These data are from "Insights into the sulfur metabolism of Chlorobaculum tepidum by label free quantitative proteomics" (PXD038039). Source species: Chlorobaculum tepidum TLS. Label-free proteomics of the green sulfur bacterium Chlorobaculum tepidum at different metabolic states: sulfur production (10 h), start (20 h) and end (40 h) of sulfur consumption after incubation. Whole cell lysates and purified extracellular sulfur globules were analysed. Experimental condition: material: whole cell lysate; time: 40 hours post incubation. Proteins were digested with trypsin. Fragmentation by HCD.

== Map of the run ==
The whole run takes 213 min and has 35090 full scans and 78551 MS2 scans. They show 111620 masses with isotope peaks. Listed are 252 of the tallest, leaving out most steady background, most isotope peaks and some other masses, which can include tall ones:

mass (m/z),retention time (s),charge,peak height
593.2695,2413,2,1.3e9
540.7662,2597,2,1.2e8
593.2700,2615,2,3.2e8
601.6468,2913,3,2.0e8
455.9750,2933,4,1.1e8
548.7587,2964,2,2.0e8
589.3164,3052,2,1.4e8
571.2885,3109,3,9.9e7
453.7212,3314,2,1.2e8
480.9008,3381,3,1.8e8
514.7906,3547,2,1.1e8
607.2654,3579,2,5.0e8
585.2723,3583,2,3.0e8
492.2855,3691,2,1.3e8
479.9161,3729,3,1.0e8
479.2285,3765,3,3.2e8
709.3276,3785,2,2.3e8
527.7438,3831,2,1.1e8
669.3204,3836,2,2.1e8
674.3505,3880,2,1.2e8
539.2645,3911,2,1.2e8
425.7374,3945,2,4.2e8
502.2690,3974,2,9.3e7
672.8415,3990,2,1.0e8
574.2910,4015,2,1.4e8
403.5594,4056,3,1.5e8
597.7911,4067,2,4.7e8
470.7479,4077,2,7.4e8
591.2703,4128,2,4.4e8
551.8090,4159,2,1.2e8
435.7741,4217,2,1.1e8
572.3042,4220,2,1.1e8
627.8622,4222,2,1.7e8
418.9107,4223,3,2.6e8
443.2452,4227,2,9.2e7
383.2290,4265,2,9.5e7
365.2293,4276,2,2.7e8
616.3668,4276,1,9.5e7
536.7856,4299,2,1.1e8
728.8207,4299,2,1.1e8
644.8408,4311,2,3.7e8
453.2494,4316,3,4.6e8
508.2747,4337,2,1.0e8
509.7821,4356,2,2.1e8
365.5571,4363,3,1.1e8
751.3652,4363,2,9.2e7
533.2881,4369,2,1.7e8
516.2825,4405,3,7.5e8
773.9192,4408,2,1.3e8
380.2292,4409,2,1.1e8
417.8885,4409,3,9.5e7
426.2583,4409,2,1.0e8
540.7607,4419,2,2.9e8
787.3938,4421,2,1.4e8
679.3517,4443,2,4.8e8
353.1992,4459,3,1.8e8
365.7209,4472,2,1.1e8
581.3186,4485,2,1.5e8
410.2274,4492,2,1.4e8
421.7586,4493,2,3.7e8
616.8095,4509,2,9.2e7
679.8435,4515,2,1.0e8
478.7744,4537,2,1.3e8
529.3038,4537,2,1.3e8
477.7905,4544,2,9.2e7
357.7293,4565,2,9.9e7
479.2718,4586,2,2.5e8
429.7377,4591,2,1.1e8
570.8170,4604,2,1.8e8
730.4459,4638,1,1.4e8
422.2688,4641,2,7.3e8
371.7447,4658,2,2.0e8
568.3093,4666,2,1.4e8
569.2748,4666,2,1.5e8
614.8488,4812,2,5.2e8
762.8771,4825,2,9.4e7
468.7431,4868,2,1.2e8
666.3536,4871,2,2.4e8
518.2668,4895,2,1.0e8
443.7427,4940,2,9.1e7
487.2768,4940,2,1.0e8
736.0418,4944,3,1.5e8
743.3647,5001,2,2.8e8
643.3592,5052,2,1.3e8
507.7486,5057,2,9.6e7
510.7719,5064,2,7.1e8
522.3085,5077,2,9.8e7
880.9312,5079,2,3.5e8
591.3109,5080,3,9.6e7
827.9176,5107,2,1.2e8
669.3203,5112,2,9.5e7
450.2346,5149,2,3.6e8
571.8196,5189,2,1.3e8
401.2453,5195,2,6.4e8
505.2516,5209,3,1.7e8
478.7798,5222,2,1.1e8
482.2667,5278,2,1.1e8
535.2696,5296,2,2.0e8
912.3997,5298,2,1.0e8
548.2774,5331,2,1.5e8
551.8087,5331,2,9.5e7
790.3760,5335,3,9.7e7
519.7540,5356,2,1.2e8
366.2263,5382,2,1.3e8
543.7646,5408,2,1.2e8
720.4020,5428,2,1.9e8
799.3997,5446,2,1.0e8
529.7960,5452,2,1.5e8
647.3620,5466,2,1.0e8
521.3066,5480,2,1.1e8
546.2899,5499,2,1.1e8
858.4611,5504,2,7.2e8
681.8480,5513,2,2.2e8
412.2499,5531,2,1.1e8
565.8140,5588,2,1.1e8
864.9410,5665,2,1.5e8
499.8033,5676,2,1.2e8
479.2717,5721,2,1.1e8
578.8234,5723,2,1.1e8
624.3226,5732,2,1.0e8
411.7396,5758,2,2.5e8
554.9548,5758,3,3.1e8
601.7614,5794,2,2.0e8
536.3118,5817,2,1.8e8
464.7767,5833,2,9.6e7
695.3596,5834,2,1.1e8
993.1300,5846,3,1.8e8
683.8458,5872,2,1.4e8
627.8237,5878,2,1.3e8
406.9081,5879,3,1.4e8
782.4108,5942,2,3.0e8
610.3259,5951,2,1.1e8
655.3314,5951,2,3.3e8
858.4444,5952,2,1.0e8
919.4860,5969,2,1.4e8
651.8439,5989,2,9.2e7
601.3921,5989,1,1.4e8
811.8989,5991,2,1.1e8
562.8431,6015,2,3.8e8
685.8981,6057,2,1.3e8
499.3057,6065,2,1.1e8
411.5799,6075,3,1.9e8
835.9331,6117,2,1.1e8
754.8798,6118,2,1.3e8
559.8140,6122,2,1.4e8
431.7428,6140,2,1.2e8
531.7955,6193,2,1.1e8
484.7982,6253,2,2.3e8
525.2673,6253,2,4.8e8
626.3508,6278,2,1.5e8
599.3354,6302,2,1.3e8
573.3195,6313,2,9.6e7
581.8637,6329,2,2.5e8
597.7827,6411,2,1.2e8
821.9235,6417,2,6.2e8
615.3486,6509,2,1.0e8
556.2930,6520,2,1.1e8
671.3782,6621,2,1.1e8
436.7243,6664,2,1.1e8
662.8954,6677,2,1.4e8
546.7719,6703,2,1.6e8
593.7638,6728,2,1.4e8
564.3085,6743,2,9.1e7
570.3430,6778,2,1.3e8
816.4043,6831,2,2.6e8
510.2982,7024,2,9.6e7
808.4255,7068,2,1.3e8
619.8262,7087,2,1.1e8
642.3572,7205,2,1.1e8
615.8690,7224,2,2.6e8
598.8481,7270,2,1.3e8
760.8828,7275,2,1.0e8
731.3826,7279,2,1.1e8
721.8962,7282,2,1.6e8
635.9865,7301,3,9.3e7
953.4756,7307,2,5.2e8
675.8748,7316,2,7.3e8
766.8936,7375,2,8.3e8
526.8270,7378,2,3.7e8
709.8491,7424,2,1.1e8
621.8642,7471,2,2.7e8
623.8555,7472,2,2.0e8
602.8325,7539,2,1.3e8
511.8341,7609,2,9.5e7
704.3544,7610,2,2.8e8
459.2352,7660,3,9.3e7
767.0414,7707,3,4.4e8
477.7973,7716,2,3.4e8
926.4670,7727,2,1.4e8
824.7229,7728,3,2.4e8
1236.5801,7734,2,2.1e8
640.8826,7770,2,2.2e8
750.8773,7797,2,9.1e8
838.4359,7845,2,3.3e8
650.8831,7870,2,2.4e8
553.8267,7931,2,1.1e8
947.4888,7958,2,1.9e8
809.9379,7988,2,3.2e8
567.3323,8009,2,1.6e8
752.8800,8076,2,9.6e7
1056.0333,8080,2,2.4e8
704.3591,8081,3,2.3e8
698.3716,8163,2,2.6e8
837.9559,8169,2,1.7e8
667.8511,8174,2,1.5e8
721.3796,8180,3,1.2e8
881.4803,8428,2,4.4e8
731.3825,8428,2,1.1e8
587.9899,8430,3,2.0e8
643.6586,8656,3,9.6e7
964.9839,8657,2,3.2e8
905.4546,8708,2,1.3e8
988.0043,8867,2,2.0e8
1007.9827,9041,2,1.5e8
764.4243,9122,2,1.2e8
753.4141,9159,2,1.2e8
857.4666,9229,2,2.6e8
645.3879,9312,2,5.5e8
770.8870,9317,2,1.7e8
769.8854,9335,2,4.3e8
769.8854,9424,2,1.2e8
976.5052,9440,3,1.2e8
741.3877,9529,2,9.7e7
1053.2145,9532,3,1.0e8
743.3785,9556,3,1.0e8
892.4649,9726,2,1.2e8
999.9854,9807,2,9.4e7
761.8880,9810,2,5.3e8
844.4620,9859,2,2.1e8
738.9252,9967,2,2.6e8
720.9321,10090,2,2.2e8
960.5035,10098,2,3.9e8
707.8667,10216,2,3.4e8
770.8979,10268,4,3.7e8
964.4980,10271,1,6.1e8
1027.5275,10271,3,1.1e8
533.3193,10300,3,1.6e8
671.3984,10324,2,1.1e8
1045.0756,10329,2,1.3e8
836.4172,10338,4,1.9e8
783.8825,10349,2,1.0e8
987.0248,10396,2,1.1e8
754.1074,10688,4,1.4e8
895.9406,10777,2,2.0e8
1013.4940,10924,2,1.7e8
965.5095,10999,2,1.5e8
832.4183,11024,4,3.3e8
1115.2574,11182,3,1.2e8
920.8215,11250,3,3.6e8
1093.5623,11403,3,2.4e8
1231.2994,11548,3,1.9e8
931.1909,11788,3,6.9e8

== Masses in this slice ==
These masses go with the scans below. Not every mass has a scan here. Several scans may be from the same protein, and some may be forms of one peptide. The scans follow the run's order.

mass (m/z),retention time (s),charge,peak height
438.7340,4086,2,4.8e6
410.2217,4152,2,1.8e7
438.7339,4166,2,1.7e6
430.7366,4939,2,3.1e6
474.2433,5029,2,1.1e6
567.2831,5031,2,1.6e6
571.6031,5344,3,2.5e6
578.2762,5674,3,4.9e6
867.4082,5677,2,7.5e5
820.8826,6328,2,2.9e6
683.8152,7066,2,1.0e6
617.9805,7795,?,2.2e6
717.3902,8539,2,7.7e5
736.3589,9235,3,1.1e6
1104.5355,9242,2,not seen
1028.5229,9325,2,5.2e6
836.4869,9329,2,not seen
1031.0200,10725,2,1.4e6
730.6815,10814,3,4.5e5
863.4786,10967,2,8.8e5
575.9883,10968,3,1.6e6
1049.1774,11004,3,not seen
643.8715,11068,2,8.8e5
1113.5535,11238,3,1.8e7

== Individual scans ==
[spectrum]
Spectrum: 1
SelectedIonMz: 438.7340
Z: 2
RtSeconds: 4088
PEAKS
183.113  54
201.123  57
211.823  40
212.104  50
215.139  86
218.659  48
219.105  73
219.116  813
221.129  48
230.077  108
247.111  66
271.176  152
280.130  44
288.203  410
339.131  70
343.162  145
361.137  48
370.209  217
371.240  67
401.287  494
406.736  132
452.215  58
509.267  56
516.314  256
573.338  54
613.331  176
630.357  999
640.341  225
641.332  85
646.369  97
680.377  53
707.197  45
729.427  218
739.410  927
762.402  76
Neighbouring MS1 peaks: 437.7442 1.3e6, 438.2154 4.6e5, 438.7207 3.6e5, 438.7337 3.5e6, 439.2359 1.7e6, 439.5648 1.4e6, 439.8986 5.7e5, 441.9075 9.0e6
Fragment annotation: y2 +LR = 288.203, y3 +I = 401.287, y4 +D = 516.314, y5 +N = 630.357, y6 +V = 729.427, b2 +M[Oxidation]V = 247.111, y2-NH3 = 271.176, y5-NH3 = 613.331, b2-CH4SO = 183.113, a2 = 219.116, p-CH4SO 2+ = 406.736, int(ND) = 230.077, int(NDI) = 343.162
Possible peptides:
#1 M[Oxidation]VNDILR (confident, 99%)
Protein: Aspartyl/glutamyl-tRNA(Asn/Gln) amidotransferase subunit B (gatB, Q8KAE8)

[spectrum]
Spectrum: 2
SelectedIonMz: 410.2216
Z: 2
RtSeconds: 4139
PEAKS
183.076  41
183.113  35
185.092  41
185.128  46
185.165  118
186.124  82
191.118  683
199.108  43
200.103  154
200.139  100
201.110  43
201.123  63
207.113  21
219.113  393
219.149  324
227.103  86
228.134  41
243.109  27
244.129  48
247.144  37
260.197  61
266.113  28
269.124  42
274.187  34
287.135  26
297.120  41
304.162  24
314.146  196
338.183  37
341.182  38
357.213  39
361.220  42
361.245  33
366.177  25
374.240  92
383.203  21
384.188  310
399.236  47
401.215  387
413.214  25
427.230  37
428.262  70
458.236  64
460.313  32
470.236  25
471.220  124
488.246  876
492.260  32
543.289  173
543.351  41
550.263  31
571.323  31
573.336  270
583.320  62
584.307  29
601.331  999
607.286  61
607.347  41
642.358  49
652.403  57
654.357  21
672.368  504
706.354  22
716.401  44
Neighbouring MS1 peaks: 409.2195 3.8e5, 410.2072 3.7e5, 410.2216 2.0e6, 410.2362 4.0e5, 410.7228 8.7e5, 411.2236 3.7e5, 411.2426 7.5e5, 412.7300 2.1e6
Fragment annotation: y2 +ER = 304.162, y3 +P = 401.215, y4 +S = 488.246, y5 +I = 601.331, y6 +A = 672.368, b2 +FA = 219.113, y2-NH3 = 287.135, y3-H2O = 383.203, y3-NH3 = 384.188, y4-H2O = 470.236, y4-NH3 = 471.220, y5-H2O = 583.320, y5-NH3 = 584.307, y6-H2O = 654.357, a2 = 191.118, int(IS-H2O) = 183.113, int(SP) = 185.092, int(AI) = 185.128, int(PE-CO) = 199.108, int(IS) = 201.123, int(PE) = 227.103
Possible peptides:
#1 FAISPER (confident, 99%)
Protein: Aspartyl/glutamyl-tRNA(Asn/Gln) amidotransferase subunit B (gatB, Q8KAE8)

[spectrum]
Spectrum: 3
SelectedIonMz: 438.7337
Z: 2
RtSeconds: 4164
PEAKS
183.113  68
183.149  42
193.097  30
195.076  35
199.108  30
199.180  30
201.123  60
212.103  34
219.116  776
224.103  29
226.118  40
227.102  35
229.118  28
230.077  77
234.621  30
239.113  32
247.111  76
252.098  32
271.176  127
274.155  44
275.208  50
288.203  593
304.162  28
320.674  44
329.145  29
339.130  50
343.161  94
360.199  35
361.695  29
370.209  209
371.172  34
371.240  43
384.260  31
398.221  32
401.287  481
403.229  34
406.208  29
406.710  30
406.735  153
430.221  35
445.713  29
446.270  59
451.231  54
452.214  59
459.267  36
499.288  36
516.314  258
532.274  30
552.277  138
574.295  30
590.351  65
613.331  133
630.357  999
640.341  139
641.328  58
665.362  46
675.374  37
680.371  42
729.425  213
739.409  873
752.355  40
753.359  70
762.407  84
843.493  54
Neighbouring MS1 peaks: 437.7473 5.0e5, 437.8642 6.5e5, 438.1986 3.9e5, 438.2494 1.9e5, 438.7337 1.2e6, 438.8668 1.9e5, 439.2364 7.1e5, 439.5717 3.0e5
The same precursor as scan 1. The peaks in common include that scan's b2, y2, y3, y4, y5 and y6.
Fragment annotation: y2 +LR = 288.203, y3 +I = 401.287, y4 +D = 516.314, y5 +N = 630.357, y6 +V = 729.425, b2 +M[Oxidation]V = 247.111, y2-NH3 = 271.176, y3-NH3 = 384.260, y4-NH3 = 499.288, y5-NH3 = 613.331, b2-CH4SO = 183.113, a2 = 219.116, p-CH4SO 2+ = 406.735, p-NH3 2+ = 430.221, int(DI-CO) = 201.123, int(DI) = 229.118, int(ND) = 230.077, int(VND) = 329.145, int(NDI) = 343.161
Possible peptides:
#1 M[Oxidation]VNDILR (confident, 99%)
Protein: Aspartyl/glutamyl-tRNA(Asn/Gln) amidotransferase subunit B (gatB, Q8KAE8)

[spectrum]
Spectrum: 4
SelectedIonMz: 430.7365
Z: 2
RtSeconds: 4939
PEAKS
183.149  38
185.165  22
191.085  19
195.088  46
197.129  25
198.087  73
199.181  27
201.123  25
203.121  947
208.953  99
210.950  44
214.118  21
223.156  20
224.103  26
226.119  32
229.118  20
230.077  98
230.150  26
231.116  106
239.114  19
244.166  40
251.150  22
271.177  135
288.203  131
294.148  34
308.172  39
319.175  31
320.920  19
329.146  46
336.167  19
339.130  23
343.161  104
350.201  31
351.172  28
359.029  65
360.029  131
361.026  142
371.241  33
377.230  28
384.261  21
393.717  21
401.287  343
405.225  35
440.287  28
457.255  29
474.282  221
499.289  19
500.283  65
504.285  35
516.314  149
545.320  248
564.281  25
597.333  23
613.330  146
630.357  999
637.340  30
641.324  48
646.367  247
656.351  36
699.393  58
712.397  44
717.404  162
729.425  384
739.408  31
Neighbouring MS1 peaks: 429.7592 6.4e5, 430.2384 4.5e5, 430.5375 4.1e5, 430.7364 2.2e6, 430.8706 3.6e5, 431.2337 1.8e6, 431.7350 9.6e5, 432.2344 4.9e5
Against scan 3, this peptide measures about 15.99 Da lighter. Shared peaks include that scan's y2, y3, y4, y5 and y6. Moved by the same mass: that scan's b2 to 231.116.
Fragment annotation: y2 +LR = 288.203, y3 +I = 401.287, y4 +D = 516.314, y5 +N = 630.357, y6 +V = 729.425, b2 +MV = 231.116, y2-NH3 = 271.177, y3-NH3 = 384.261, y4-NH3 = 499.289, y5-NH3 = 613.330, y6-NH3 = 712.397, a2 = 203.121, int(DI-CO) = 201.123, int(VN) = 214.118, int(DI) = 229.118, int(ND) = 230.077, int(VND) = 329.146, int(NDI) = 343.161
Possible peptides:
#1 MVNDILR (confident, 99%)
Protein: Aspartyl/glutamyl-tRNA(Asn/Gln) amidotransferase subunit B (gatB, Q8KAE8)
Another precursor seems to contribute: GSATAWLR, 2+, precursor 431.23. Ions: y3 = 474.282, y4 = 545.320, y5 = 646.367, y6 = 717.404

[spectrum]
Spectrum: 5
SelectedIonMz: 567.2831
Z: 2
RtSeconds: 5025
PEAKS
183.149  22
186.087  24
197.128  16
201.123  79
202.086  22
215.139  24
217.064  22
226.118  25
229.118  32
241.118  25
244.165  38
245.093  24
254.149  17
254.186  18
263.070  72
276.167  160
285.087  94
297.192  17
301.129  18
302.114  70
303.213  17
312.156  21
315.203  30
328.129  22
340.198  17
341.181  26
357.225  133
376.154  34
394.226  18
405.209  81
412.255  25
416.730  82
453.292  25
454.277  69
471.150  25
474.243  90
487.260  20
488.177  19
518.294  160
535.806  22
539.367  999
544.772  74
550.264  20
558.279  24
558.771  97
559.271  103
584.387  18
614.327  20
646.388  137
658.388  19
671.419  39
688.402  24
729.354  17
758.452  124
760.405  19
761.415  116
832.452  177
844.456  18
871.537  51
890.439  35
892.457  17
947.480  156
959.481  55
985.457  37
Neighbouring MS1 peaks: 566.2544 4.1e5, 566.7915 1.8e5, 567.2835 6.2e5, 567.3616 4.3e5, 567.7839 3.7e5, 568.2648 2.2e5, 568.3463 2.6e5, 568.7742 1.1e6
Fragment annotation: y2 +TR = 276.167, y3 +E = 405.209, y4 +L = 518.294, y5 +K = 646.388, y6 +D = 761.415, y7 +A = 832.452, y7 2+ = 416.730, y8 +D = 947.480, y8 2+ = 474.243, b2 +WD = 302.114, b4 +AD = 488.177, b6 +KL = 729.354, p-H2O 2+ = 558.279, p-NH3 2+ = 558.771, p-NH3 2+ M+1 = 559.271
Possible peptides:
#1 WDADKLETR (confident, 99%)
Protein: Aspartyl/glutamyl-tRNA(Asn/Gln) amidotransferase subunit B (gatB, Q8KAE8)

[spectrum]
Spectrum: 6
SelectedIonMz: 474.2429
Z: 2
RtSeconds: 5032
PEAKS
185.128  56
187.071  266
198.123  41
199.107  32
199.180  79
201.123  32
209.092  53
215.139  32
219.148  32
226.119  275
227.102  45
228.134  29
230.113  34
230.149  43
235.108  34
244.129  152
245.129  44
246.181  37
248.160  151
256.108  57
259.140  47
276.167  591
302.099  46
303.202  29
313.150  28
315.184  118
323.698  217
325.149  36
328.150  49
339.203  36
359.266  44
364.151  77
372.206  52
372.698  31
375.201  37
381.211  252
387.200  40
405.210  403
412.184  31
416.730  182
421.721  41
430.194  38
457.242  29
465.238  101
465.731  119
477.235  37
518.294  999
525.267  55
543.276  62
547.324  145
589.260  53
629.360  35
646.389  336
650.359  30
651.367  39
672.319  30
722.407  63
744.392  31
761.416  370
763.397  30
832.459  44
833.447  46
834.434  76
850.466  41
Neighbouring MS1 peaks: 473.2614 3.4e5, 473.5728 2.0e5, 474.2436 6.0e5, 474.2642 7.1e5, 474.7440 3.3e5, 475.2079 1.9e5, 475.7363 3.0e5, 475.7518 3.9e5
Relative to scan 5, this peptide measures about 186.08 Da lighter. The two peak together, so the shorter may have broken off the longer in the ion source. Recurring here: scan 5's y2, y3, y4, y5, y6, y7 and y7 2+. Shifted by that mass, divided by the ion's charge: that scan's b4 to 302.099 (b3 here), b6 to 543.276 (b5 here), y8 2+ to 381.211 (y6 2+ here).
Fragment annotation: y2 +TR = 276.167, y3 +E = 405.210, y4 +L = 518.294, y5 +K = 646.389, y5 2+ = 323.698, y6 +D = 761.416, y6 2+ = 381.211, y7 +A = 832.459, y7 2+ = 416.730, b2 +DA = 187.071, b3 +D = 302.099, b4 +K = 430.194, b5 +L = 543.276, b6 +E = 672.319, y2-NH3 = 259.140, y3-H2O = 387.200, y5-NH3 = 629.360, y5-NH3 2+ = 315.184, y6-NH3 = 744.392, y6-H2O 2+ = 372.206, y6-NH3 2+ = 372.698, b4-H2O = 412.184, b5-H2O = 525.267, b6-NH3 2+ = 328.150, p-H2O 2+ = 465.238, p-NH3 2+ = 465.731, int(DK) = 244.129
Possible peptides:
#1 DADKLETR (confident, 99%)
Protein: Aspartyl/glutamyl-tRNA(Asn/Gln) amidotransferase subunit B (gatB, Q8KAE8)

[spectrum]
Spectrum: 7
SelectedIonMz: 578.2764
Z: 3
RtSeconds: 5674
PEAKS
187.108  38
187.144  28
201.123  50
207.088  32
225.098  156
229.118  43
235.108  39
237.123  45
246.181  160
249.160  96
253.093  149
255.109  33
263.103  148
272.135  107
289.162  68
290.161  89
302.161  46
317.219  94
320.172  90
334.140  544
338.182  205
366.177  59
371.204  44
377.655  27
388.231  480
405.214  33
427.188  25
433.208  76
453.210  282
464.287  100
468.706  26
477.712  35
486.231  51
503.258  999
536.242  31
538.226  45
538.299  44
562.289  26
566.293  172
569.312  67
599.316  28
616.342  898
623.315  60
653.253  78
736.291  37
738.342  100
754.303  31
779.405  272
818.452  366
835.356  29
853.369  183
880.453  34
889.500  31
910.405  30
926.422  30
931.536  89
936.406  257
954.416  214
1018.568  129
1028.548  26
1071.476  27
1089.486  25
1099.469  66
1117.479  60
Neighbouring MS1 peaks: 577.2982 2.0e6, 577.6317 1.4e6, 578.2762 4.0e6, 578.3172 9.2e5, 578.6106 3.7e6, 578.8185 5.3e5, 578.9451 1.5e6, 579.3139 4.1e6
Fragment annotation: y2 +NR = 289.162, y3 +V = 388.231, y4 +D = 503.258, y5 +I = 616.342, y6 +Y = 779.405, y7 +T = 880.453, b2 +SI = 201.123, b3 +H = 338.182, b4 +D = 453.210, b5 +I = 566.293, b6 +G = 623.315, b7 +D = 738.342, b8 +D = 853.369, b8 2+ = 427.188, b9 +T = 954.416, b9 2+ = 477.712, b10 +Y = 1117.479, y2-NH3 = 272.135, y3-NH3 = 371.204, y4-NH3 = 486.231, y5-NH3 = 599.316, b3-H2O = 320.172, b8-H2O = 835.356, b9-H2O = 936.406, b9-H2O 2+ = 468.706, b10-H2O = 1099.469, a5 = 538.299, a9 = 926.422, a10 = 1089.486, int(HD-CO) = 225.098, int(DI) = 229.118, int(HD) = 253.093, int(IHD) = 366.177
Possible peptides:
#1 SIHDIGDDTYIDVNR (confident, 99%)
Protein: Aspartyl/glutamyl-tRNA(Asn/Gln) amidotransferase subunit B (gatB, Q8KAE8)

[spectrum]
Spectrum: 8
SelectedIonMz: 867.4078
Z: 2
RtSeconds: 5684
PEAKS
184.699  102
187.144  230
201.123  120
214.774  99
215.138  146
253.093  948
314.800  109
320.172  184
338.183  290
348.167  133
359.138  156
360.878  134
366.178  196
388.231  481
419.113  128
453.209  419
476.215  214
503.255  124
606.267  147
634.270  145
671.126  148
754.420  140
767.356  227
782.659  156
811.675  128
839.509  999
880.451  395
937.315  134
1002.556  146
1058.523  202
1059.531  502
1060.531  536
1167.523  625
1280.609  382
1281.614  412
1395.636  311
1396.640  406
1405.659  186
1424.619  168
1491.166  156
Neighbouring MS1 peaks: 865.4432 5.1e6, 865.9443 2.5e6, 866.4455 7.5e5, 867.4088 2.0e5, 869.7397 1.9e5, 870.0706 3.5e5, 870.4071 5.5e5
Fragment annotation: y3 +VNR = 388.231, y4 +D = 503.255, y7 +TYI = 880.451, y10 +GDD = 1167.523, y11 +I = 1280.609, y12 +D = 1395.636, b2 +SI = 201.123, b3 +H = 338.183, b4 +D = 453.209, b3-H2O = 320.172, int(IHD) = 366.178, y11 M+1 = 1281.614, y12 M+1 = 1396.640
Possible peptides:
#1 SIHDIGDDTYIDVNR isolated at M+1 (confident, 99%)
Protein: Aspartyl/glutamyl-tRNA(Asn/Gln) amidotransferase subunit B (gatB, Q8KAE8)

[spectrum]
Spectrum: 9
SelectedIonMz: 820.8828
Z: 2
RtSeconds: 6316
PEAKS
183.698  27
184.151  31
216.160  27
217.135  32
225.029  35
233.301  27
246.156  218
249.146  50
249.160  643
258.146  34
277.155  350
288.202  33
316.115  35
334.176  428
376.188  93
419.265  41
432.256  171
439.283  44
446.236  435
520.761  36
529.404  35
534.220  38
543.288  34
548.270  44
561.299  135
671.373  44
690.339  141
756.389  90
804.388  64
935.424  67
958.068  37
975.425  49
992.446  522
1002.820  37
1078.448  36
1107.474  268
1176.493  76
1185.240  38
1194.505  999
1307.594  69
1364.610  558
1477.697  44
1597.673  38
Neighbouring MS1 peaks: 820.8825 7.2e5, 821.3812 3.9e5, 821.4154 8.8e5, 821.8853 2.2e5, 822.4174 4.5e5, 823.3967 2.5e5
Fragment annotation: y2 +LR = 288.202, y4 +GS = 432.256, y5 +E = 561.299, y6 +E = 690.339, y8 +NM = 935.424, y9 +G = 992.446, y10 +D = 1107.474, y11 +S = 1194.505, y12 +I = 1307.594, y13 +G = 1364.610, y14 +L = 1477.697, b2 +YL = 277.155, b3 +G = 334.176, y5-H2O = 543.288, y9-NH3 = 975.425, y11-H2O = 1176.493, a2 = 249.160, int(GIS) = 258.146, int(EEG) = 316.115
Possible peptides:
#1 YLGISDGNMEEGSLR (confident, 99%)
Protein: Aspartyl/glutamyl-tRNA(Asn/Gln) amidotransferase subunit B (gatB, Q8KAE8)

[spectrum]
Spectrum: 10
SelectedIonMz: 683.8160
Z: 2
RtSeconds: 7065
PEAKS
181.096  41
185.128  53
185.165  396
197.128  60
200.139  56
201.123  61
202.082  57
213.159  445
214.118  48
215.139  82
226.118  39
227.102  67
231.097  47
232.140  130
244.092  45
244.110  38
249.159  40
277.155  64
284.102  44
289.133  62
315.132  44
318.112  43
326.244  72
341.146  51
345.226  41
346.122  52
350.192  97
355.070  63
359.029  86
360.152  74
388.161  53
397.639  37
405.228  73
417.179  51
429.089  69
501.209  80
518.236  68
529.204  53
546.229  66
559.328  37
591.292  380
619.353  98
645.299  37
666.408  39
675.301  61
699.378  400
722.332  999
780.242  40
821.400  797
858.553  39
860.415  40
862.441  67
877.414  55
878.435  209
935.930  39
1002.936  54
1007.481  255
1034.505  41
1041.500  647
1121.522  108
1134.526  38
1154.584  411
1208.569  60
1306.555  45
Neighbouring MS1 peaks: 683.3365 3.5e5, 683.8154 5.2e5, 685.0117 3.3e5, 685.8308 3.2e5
Fragment annotation: y3 +VMR = 405.228, y5 +GE = 591.292, y6 +M = 722.332, y7 +V = 821.400, y8 +W = 1007.481, y9 +N = 1121.522, b4 = 360.152, b5 +W = 546.229, b6 +V = 645.299, y2-NH3 = 289.133, b5-NH3 = 529.204, a5 = 518.236, p-NH3 2+ = 675.301, int(MGE) = 318.112, int(SNW) = 388.161, int(VMGE) = 417.179
Possible peptides:
#1 ASSNWVMGEVMR (confident, 99%)
Protein: Aspartyl/glutamyl-tRNA(Asn/Gln) amidotransferase subunit B (gatB, Q8KAE8)

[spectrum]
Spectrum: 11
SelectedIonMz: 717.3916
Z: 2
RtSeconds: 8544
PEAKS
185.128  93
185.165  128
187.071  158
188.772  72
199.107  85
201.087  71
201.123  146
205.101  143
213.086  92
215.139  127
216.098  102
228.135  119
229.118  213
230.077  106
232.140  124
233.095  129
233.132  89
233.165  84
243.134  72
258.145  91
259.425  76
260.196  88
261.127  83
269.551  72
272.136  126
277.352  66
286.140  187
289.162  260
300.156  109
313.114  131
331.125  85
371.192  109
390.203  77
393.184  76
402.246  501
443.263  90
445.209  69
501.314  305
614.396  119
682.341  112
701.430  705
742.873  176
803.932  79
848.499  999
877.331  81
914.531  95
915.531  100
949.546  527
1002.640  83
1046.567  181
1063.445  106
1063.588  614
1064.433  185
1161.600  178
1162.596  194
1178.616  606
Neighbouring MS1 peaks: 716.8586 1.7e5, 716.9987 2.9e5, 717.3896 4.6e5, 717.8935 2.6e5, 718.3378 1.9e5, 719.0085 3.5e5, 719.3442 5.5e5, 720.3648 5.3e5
Fragment annotation: y2 +NR = 289.162, y3 +L = 402.246, y4 +V = 501.314, y5 +L = 614.396, y6 +S = 701.430, y7 +F = 848.499, y8 +T = 949.546, y9 +N = 1063.588, y10 +D = 1178.616, b4 = 371.192, y2-NH3 = 272.136, y9-NH3 = 1046.567, y10-NH3 = 1161.600, int(AL) = 185.128, int(SL) = 201.123, int(NT) = 216.098, int(LN) = 228.135, int(LD) = 229.118, int(DN) = 230.077, int(ALD) = 300.156, int(DNT-H2O) = 313.114, int(DNT) = 331.125, y10-NH3 M+1 = 1162.596
Possible peptides:
#1 AALDNTFSLVLNR (confident, 99%)
Protein: Copper-sensing transcriptional repressor CsoR (CT2050, Q8KAV1)

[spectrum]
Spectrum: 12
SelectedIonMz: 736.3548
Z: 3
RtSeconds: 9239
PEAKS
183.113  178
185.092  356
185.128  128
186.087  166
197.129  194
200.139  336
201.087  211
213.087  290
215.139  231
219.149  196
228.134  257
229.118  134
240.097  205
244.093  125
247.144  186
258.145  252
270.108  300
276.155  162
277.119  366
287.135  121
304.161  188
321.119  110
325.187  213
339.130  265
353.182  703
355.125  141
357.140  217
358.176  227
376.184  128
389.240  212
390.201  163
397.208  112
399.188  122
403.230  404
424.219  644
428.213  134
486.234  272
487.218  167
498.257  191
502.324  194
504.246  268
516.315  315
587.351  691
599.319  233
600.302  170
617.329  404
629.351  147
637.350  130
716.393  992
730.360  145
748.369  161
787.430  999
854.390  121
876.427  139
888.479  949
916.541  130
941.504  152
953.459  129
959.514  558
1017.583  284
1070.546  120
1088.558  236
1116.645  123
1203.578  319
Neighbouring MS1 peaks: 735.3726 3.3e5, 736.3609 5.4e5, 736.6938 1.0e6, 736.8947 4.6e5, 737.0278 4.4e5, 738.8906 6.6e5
Fragment annotation: y2 +ER = 304.161, y3 +V = 403.230, y4 +I = 516.315, y5 +A = 587.351, y6 +E = 716.393, y7 +A = 787.430, y8 +T = 888.479, y9 +A = 959.514, y10 +E = 1088.558, y11 +D = 1203.578, y13 2+ +QQ = 730.360, b2 +QV = 228.134, b4 +FE = 504.246, b5 +I = 617.329, b6 +M = 748.369, b7 +Q = 876.427, y2-NH3 = 287.135, y9-H2O = 941.504, y10-H2O = 1070.546, b3-NH3 = 358.176, b4-H2O = 486.234, b4-NH3 = 487.218, b5-H2O = 599.319, b5-NH3 = 600.302, a2 = 200.139, int(AI) = 185.128, int(EA) = 201.087, int(VF-CO) = 219.149, int(VE) = 229.118, int(QD) = 244.093, int(VF) = 247.144, int(FE) = 277.119, int(VFE) = 376.184, int(FEI) = 390.201
Possible peptides:
#1 QVFEIMQQDEATAEAIVER (probable, 90%)
Protein: Aspartyl/glutamyl-tRNA(Asn/Gln) amidotransferase subunit B (gatB, Q8KAE8)

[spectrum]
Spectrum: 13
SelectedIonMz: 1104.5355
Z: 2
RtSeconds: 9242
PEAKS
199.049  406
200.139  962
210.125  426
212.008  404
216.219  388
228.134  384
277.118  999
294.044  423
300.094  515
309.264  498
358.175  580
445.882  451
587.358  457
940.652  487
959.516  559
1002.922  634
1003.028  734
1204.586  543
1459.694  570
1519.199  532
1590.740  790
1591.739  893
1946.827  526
Fragment annotation: y9 = 959.516, y13 = 1459.694, y14 +M = 1590.740, b2 +QV = 228.134, b2-H2O = 210.125, b3-NH3 = 358.175, a2 = 200.139, y14 M+1 = 1591.739
Possible peptides:
#1 QVFEIMQQDEATAEAIVER isolated at M+1 (probable, 90%)
Protein: Aspartyl/glutamyl-tRNA(Asn/Gln) amidotransferase subunit B (gatB, Q8KAE8)

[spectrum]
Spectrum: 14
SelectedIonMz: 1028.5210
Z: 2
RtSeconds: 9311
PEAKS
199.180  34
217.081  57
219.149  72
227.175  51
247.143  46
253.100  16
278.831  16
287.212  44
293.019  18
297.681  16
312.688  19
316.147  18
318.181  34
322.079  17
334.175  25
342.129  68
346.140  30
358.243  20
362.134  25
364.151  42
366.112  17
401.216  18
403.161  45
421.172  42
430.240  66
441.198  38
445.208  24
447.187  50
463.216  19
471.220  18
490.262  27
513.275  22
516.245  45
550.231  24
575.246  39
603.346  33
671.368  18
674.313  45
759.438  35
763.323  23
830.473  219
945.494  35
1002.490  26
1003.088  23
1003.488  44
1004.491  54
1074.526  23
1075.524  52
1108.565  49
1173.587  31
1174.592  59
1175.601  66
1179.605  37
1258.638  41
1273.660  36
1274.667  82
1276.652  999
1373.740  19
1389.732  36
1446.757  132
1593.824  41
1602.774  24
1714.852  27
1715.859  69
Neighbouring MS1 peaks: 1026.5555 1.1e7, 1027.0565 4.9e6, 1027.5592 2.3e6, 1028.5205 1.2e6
Fragment annotation: y4 = 490.262, y5 +I = 603.346, y7 +GV = 759.438, y8 +A = 830.473, y9 +D = 945.494, y10 +Y = 1108.565, y11 +A = 1179.605, y12 +P = 1276.652, y13 +I = 1389.732, y14 +G = 1446.757, y15 +F = 1593.824, b2 +FV = 247.143, b3 +S = 334.175, b4 +E = 463.216, y12-H2O = 1258.638, b4-H2O = 445.208, a2 = 219.149, int(SE) = 217.081, int(VSE) = 316.147, int(FGI) = 318.181, int(SEF-H2O) = 346.140, int(SEF) = 364.151, int(SEFG) = 421.172, int(PAYD) = 447.187, int(PAYDAG) = 575.246
Possible peptides:
#1 FVSEFGIPAYDAGVITVDR (confident, 99%)
Protein: Aspartyl/glutamyl-tRNA(Asn/Gln) amidotransferase subunit B (gatB, Q8KAE8)

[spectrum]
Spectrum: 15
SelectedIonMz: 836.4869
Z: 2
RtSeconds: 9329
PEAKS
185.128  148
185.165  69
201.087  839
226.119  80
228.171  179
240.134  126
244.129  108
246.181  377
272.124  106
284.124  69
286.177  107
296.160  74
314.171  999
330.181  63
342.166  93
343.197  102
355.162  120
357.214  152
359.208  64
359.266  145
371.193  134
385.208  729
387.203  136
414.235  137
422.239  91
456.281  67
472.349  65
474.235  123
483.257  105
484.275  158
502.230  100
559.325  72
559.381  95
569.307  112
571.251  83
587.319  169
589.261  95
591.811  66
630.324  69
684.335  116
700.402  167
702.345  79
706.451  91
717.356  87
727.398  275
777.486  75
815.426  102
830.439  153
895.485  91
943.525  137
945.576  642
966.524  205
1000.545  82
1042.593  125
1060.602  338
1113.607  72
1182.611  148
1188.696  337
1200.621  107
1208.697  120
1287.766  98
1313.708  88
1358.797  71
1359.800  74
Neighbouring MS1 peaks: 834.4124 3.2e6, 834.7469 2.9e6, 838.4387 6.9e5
Fragment annotation: b2 +DK = 244.129, b3 +V = 343.197, b4 +A = 414.235, b2-H2O = 226.119
Possible peptides:
#1 DKVALFAGALQARGVR (unlikely, 30%)
Protein: Acetyl-CoA synthetase, truncation (CT0802, Q4W551), if the peptide is right

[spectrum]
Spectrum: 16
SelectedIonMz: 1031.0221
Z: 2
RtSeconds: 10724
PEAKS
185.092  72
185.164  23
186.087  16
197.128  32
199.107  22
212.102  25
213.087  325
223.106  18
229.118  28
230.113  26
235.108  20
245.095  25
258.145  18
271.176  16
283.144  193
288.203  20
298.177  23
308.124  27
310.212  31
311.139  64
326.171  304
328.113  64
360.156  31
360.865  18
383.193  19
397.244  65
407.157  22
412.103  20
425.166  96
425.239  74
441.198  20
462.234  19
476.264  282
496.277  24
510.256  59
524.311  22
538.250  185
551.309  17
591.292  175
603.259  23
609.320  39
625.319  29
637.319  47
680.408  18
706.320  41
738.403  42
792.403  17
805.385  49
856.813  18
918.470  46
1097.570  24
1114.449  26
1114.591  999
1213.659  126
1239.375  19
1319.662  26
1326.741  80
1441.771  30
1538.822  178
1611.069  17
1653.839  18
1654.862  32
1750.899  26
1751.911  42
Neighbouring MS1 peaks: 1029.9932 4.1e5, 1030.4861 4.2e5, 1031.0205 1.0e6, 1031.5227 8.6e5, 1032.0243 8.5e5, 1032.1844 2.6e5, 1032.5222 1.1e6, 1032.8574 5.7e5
Fragment annotation: y2 +IR = 288.203, y4 +GM = 476.264, y5 +D = 591.292, y6 +D = 706.320, y7 +V = 805.385, y8 +L = 918.470, y10 +PV = 1114.591, y11 +V = 1213.659, y12 +L = 1326.741, y13 +D = 1441.771, y14 +P = 1538.822, y15 +D = 1653.839, y16 +P = 1750.899, b2 +YF = 311.139, y2-NH3 = 271.176, y10-NH3 = 1097.570, a2 = 283.144, int(PD-CO) = 185.092, int(VP) = 197.128, int(PD) = 213.087, int(DL) = 229.118, int(LVP) = 310.212, int(PDL) = 326.171, int(DPD) = 328.113, int(FPD) = 360.156, int(PDPD) = 425.166, int(PDLV) = 425.239, int(DPDL) = 441.198, int(PDPDL) = 538.250, int(PDPDLV) = 637.319, y16 M+1 = 1751.911
Possible peptides:
#1 YFPDPDLVPVLVDDGMIR (confident, 99%)
Protein: Aspartyl/glutamyl-tRNA(Asn/Gln) amidotransferase subunit B (gatB, Q8KAE8)

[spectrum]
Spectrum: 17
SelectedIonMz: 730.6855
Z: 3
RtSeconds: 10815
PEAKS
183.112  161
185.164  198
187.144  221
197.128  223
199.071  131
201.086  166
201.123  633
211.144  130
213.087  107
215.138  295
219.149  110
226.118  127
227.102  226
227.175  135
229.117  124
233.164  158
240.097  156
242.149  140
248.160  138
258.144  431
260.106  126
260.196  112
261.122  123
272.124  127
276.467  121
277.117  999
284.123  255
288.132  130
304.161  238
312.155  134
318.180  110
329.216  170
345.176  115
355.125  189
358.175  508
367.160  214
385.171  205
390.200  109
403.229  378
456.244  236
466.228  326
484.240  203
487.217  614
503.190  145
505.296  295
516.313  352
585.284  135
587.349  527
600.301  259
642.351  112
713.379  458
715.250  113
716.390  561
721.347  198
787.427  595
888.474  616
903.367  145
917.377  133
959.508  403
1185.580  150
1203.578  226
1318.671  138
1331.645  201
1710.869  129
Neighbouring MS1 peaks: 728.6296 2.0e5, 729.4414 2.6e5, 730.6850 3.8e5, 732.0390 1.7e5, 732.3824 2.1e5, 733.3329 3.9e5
Compared with scan 12, this peptide measures about 17.01 Da lighter. The peaks in common include that scan's y3, y4, y5, y6, y7, y8, y9 and y11.
Fragment annotation: y2 +ER = 304.161, y3 +V = 403.229, y4 +I = 516.313, y5 +A = 587.349, y6 +E = 716.390, y7 +A = 787.427, y8 +T = 888.474, y9 +A = 959.508, y11 +DE = 1203.578, y12 +Q = 1331.645, b3 +[Gln->pyro-Glu]-QVF = 358.175, b4 +E = 487.217, b5 +I = 600.301, y11-H2O = 1185.580, y13-H2O 2+ = 721.347, a2 = 183.112, int(AEA) = 272.124, int(FEI) = 390.200, int(MQQD) = 503.190
Possible peptides:
#1 [Gln->pyro-Glu]-QVFEIMQQDEATAEAIVER (confident, 99%)
Protein: Aspartyl/glutamyl-tRNA(Asn/Gln) amidotransferase subunit B (gatB, Q8KAE8)

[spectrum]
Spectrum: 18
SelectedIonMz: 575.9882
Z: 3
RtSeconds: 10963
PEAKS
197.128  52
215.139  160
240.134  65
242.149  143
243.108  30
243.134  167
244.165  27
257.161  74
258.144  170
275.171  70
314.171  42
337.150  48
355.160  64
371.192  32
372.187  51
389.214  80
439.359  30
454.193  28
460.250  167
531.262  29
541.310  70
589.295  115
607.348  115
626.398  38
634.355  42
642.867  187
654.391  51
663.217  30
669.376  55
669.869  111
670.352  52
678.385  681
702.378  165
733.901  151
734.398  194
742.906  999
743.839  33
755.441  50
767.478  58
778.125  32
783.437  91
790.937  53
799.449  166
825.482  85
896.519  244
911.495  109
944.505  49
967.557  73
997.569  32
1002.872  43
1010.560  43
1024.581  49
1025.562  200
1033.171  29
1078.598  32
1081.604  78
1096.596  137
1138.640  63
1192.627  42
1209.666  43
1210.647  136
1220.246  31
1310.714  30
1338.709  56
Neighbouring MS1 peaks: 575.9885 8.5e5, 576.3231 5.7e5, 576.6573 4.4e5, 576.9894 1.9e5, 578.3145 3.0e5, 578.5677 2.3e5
Fragment annotation: y2 +QK = 275.171, y3 +N = 389.214, y4 +A = 460.250, y5 +E = 589.295, y6 +L = 702.378, y8 +EI = 944.505, y10 2+ +IR = 607.348, y11 2+ +A = 642.867, y12 2+ +A = 678.385, y13 2+ +E = 742.906, y14 2+ +I = 799.449, b3 +GAI = 242.149, b4 +E = 371.192, b9 = 911.495, b10 +I = 1024.581, b13 2+ +LEA = 669.376, y2-H2O = 257.161, y2-NH3 = 258.144, y3-NH3 = 372.187, y11-NH3 2+ = 634.355, y12-NH3 2+ = 669.869, y13-H2O 2+ = 733.901, y13-NH3 2+ = 734.398, y14-NH3 2+ = 790.937, int(IE-CO) = 215.139, int(NQ) = 243.108, int(IE) = 243.134, int(AIE) = 314.171
Possible peptides:
#1 GAIEAAIREILEANQK (confident, 99%)
Protein: Aspartyl/glutamyl-tRNA(Asn/Gln) amidotransferase subunit B (gatB, Q8KAE8)

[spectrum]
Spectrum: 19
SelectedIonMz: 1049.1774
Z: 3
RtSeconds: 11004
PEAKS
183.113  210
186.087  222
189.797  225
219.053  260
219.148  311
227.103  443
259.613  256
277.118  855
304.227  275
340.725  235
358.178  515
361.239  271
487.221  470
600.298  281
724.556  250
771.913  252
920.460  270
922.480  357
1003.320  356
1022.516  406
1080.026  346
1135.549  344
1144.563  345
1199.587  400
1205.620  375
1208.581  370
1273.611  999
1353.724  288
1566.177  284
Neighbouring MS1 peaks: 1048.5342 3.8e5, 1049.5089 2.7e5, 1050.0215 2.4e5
Compared with scan 17, the neutral mass is about 955.48 Da heavier. Recurring here: that scan's b3, b4 and b5.
Fragment annotation: y14 2+ = 771.913, y17 2+ +TAE = 922.480, y19 2+ +EA = 1022.516, y20 2+ +D = 1080.026, y23 2+ +MQQ = 1273.611, b3 +[Gln->pyro-Glu]-QVF = 358.178, b4 +E = 487.221, b5 +I = 600.298, y21-NH3 2+ = 1135.549, y22-NH3 2+ = 1199.587, a2 = 183.113, int(FE) = 277.118
Possible peptides:
#1 [Gln->pyro-Glu]-QVFEIMQQDEATAEAIVEREGLAQVSDR (probable, 90%)
Protein: Aspartyl/glutamyl-tRNA(Asn/Gln) amidotransferase subunit B (gatB, Q8KAE8)

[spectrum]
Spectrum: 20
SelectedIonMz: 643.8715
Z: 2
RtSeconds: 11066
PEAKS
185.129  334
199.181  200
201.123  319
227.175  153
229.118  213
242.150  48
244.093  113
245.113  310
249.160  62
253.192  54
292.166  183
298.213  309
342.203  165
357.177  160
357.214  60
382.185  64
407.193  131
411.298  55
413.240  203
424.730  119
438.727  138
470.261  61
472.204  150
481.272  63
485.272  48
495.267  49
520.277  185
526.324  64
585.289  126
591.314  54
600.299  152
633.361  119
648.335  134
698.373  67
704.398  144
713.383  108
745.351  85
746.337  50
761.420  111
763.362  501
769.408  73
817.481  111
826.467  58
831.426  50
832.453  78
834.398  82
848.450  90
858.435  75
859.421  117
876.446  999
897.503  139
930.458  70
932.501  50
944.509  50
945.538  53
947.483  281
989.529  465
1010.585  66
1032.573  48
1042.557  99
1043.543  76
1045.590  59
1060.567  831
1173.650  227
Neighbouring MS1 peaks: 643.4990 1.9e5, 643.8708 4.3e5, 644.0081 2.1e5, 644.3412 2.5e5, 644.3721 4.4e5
Fragment annotation: y6 = 633.361, y8 +AI = 817.481, y10 +AG = 945.538, y11 +N[Deamidated] = 1060.567, y12 +I = 1173.650, b2 +LI = 227.175, b3 +N[Deamidated] = 342.203, b4 +A = 413.240, b5 +G = 470.261, y2-NH3 = 201.123, y11-H2O = 1042.557, y11-NH3 = 1043.543, a2 = 199.181, int(GAI) = 242.150, int(N[Deamidated]AG) = 244.093, int(IN[Deamidated]AG) = 357.177
Possible peptides:
#1 LIN[Deamidated]AGAISNTIAK (confident, 98%)
Protein: Aspartyl/glutamyl-tRNA(Asn/Gln) amidotransferase subunit B (gatB, Q8KAE8)

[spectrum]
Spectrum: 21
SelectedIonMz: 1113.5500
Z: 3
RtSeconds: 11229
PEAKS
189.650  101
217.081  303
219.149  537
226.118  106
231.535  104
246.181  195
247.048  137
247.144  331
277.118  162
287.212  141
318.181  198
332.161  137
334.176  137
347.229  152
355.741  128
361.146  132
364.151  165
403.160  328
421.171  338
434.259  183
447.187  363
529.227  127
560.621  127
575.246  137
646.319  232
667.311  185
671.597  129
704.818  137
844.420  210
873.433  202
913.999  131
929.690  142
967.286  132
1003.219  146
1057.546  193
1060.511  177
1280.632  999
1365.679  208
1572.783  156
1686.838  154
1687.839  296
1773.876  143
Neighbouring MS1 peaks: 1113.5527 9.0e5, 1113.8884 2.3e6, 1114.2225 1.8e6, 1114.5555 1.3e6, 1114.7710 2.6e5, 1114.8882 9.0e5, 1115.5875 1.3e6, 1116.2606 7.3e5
Fragment annotation: y2 +VK = 246.181, y3 +T = 347.229, y4 +S = 434.259, y7 +YFE = 873.433, b2 +FV = 247.144, b3 +S = 334.176, b6 +EFG = 667.311, a2 = 219.149, int(FGI) = 318.181, int(PAY) = 332.161, int(SEF) = 364.151, int(SEFG) = 421.171, int(PAYD) = 447.187, int(PAYDAG) = 575.246
Possible peptides:
#1 FVSEFGIPAYDAGVITVDRELADYFESTVK (probable, 90%)
Protein: Aspartyl/glutamyl-tRNA(Asn/Gln) amidotransferase subunit B (gatB, Q8KAE8)

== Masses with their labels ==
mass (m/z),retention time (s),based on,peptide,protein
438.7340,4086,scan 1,M[Oxidation]VNDILR,gatB
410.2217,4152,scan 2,FAISPER,gatB
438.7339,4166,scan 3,M[Oxidation]VNDILR,gatB
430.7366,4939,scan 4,MVNDILR,gatB
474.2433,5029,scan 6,DADKLETR,gatB
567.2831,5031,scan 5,WDADKLETR,gatB
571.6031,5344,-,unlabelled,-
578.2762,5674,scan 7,SIHDIGDDTYIDVNR,gatB
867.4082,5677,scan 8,SIHDIGDDTYIDVNR isolated at M+1,gatB
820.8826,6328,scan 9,YLGISDGNMEEGSLR,gatB
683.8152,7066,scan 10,ASSNWVMGEVMR,gatB
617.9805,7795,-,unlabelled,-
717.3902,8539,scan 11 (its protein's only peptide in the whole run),AALDNTFSLVLNR,Copper-sensing transcriptional repressor CsoR (Q8KAV1) (rests on one peptide)
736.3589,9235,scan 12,QVFEIMQQDEATAEAIVER,gatB
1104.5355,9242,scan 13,QVFEIMQQDEATAEAIVER isolated at M+1,gatB
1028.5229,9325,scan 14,FVSEFGIPAYDAGVITVDR,gatB
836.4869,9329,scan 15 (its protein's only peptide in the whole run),DKVALFAGALQARGVR (only a guess),"Acetyl-CoA synthetase, truncation (Q4W551), if the peptide is right (rests on one peptide)"
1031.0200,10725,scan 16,YFPDPDLVPVLVDDGMIR,gatB
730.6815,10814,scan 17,[Gln->pyro-Glu]-QVFEIMQQDEATAEAIVER,gatB
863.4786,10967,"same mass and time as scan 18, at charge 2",GAIEAAIREILEANQK,gatB
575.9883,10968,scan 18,GAIEAAIREILEANQK,gatB
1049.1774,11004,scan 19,[Gln->pyro-Glu]-QVFEIMQQDEATAEAIVEREGLAQVSDR,gatB
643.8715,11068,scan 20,LIN[Deamidated]AGAISNTIAK,gatB
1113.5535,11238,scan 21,FVSEFGIPAYDAGVITVDRELADYFESTVK,gatB

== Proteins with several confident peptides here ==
- Scans 1, 2, 3, 4, 5, 6, 7, 8, 9, 10, 12, 13, 14, 16, 17, 18, 19, 20 and 21: 14 peptides of Aspartyl/glutamyl-tRNA(Asn/Gln) amidotransferase subunit B (gatB, Q8KAE8). These scans cover residues 130-144, 177-191, 249-257, 270-287, 304-333, 340-351, 363-369, 376-432 and 464-470 of its 475 residues.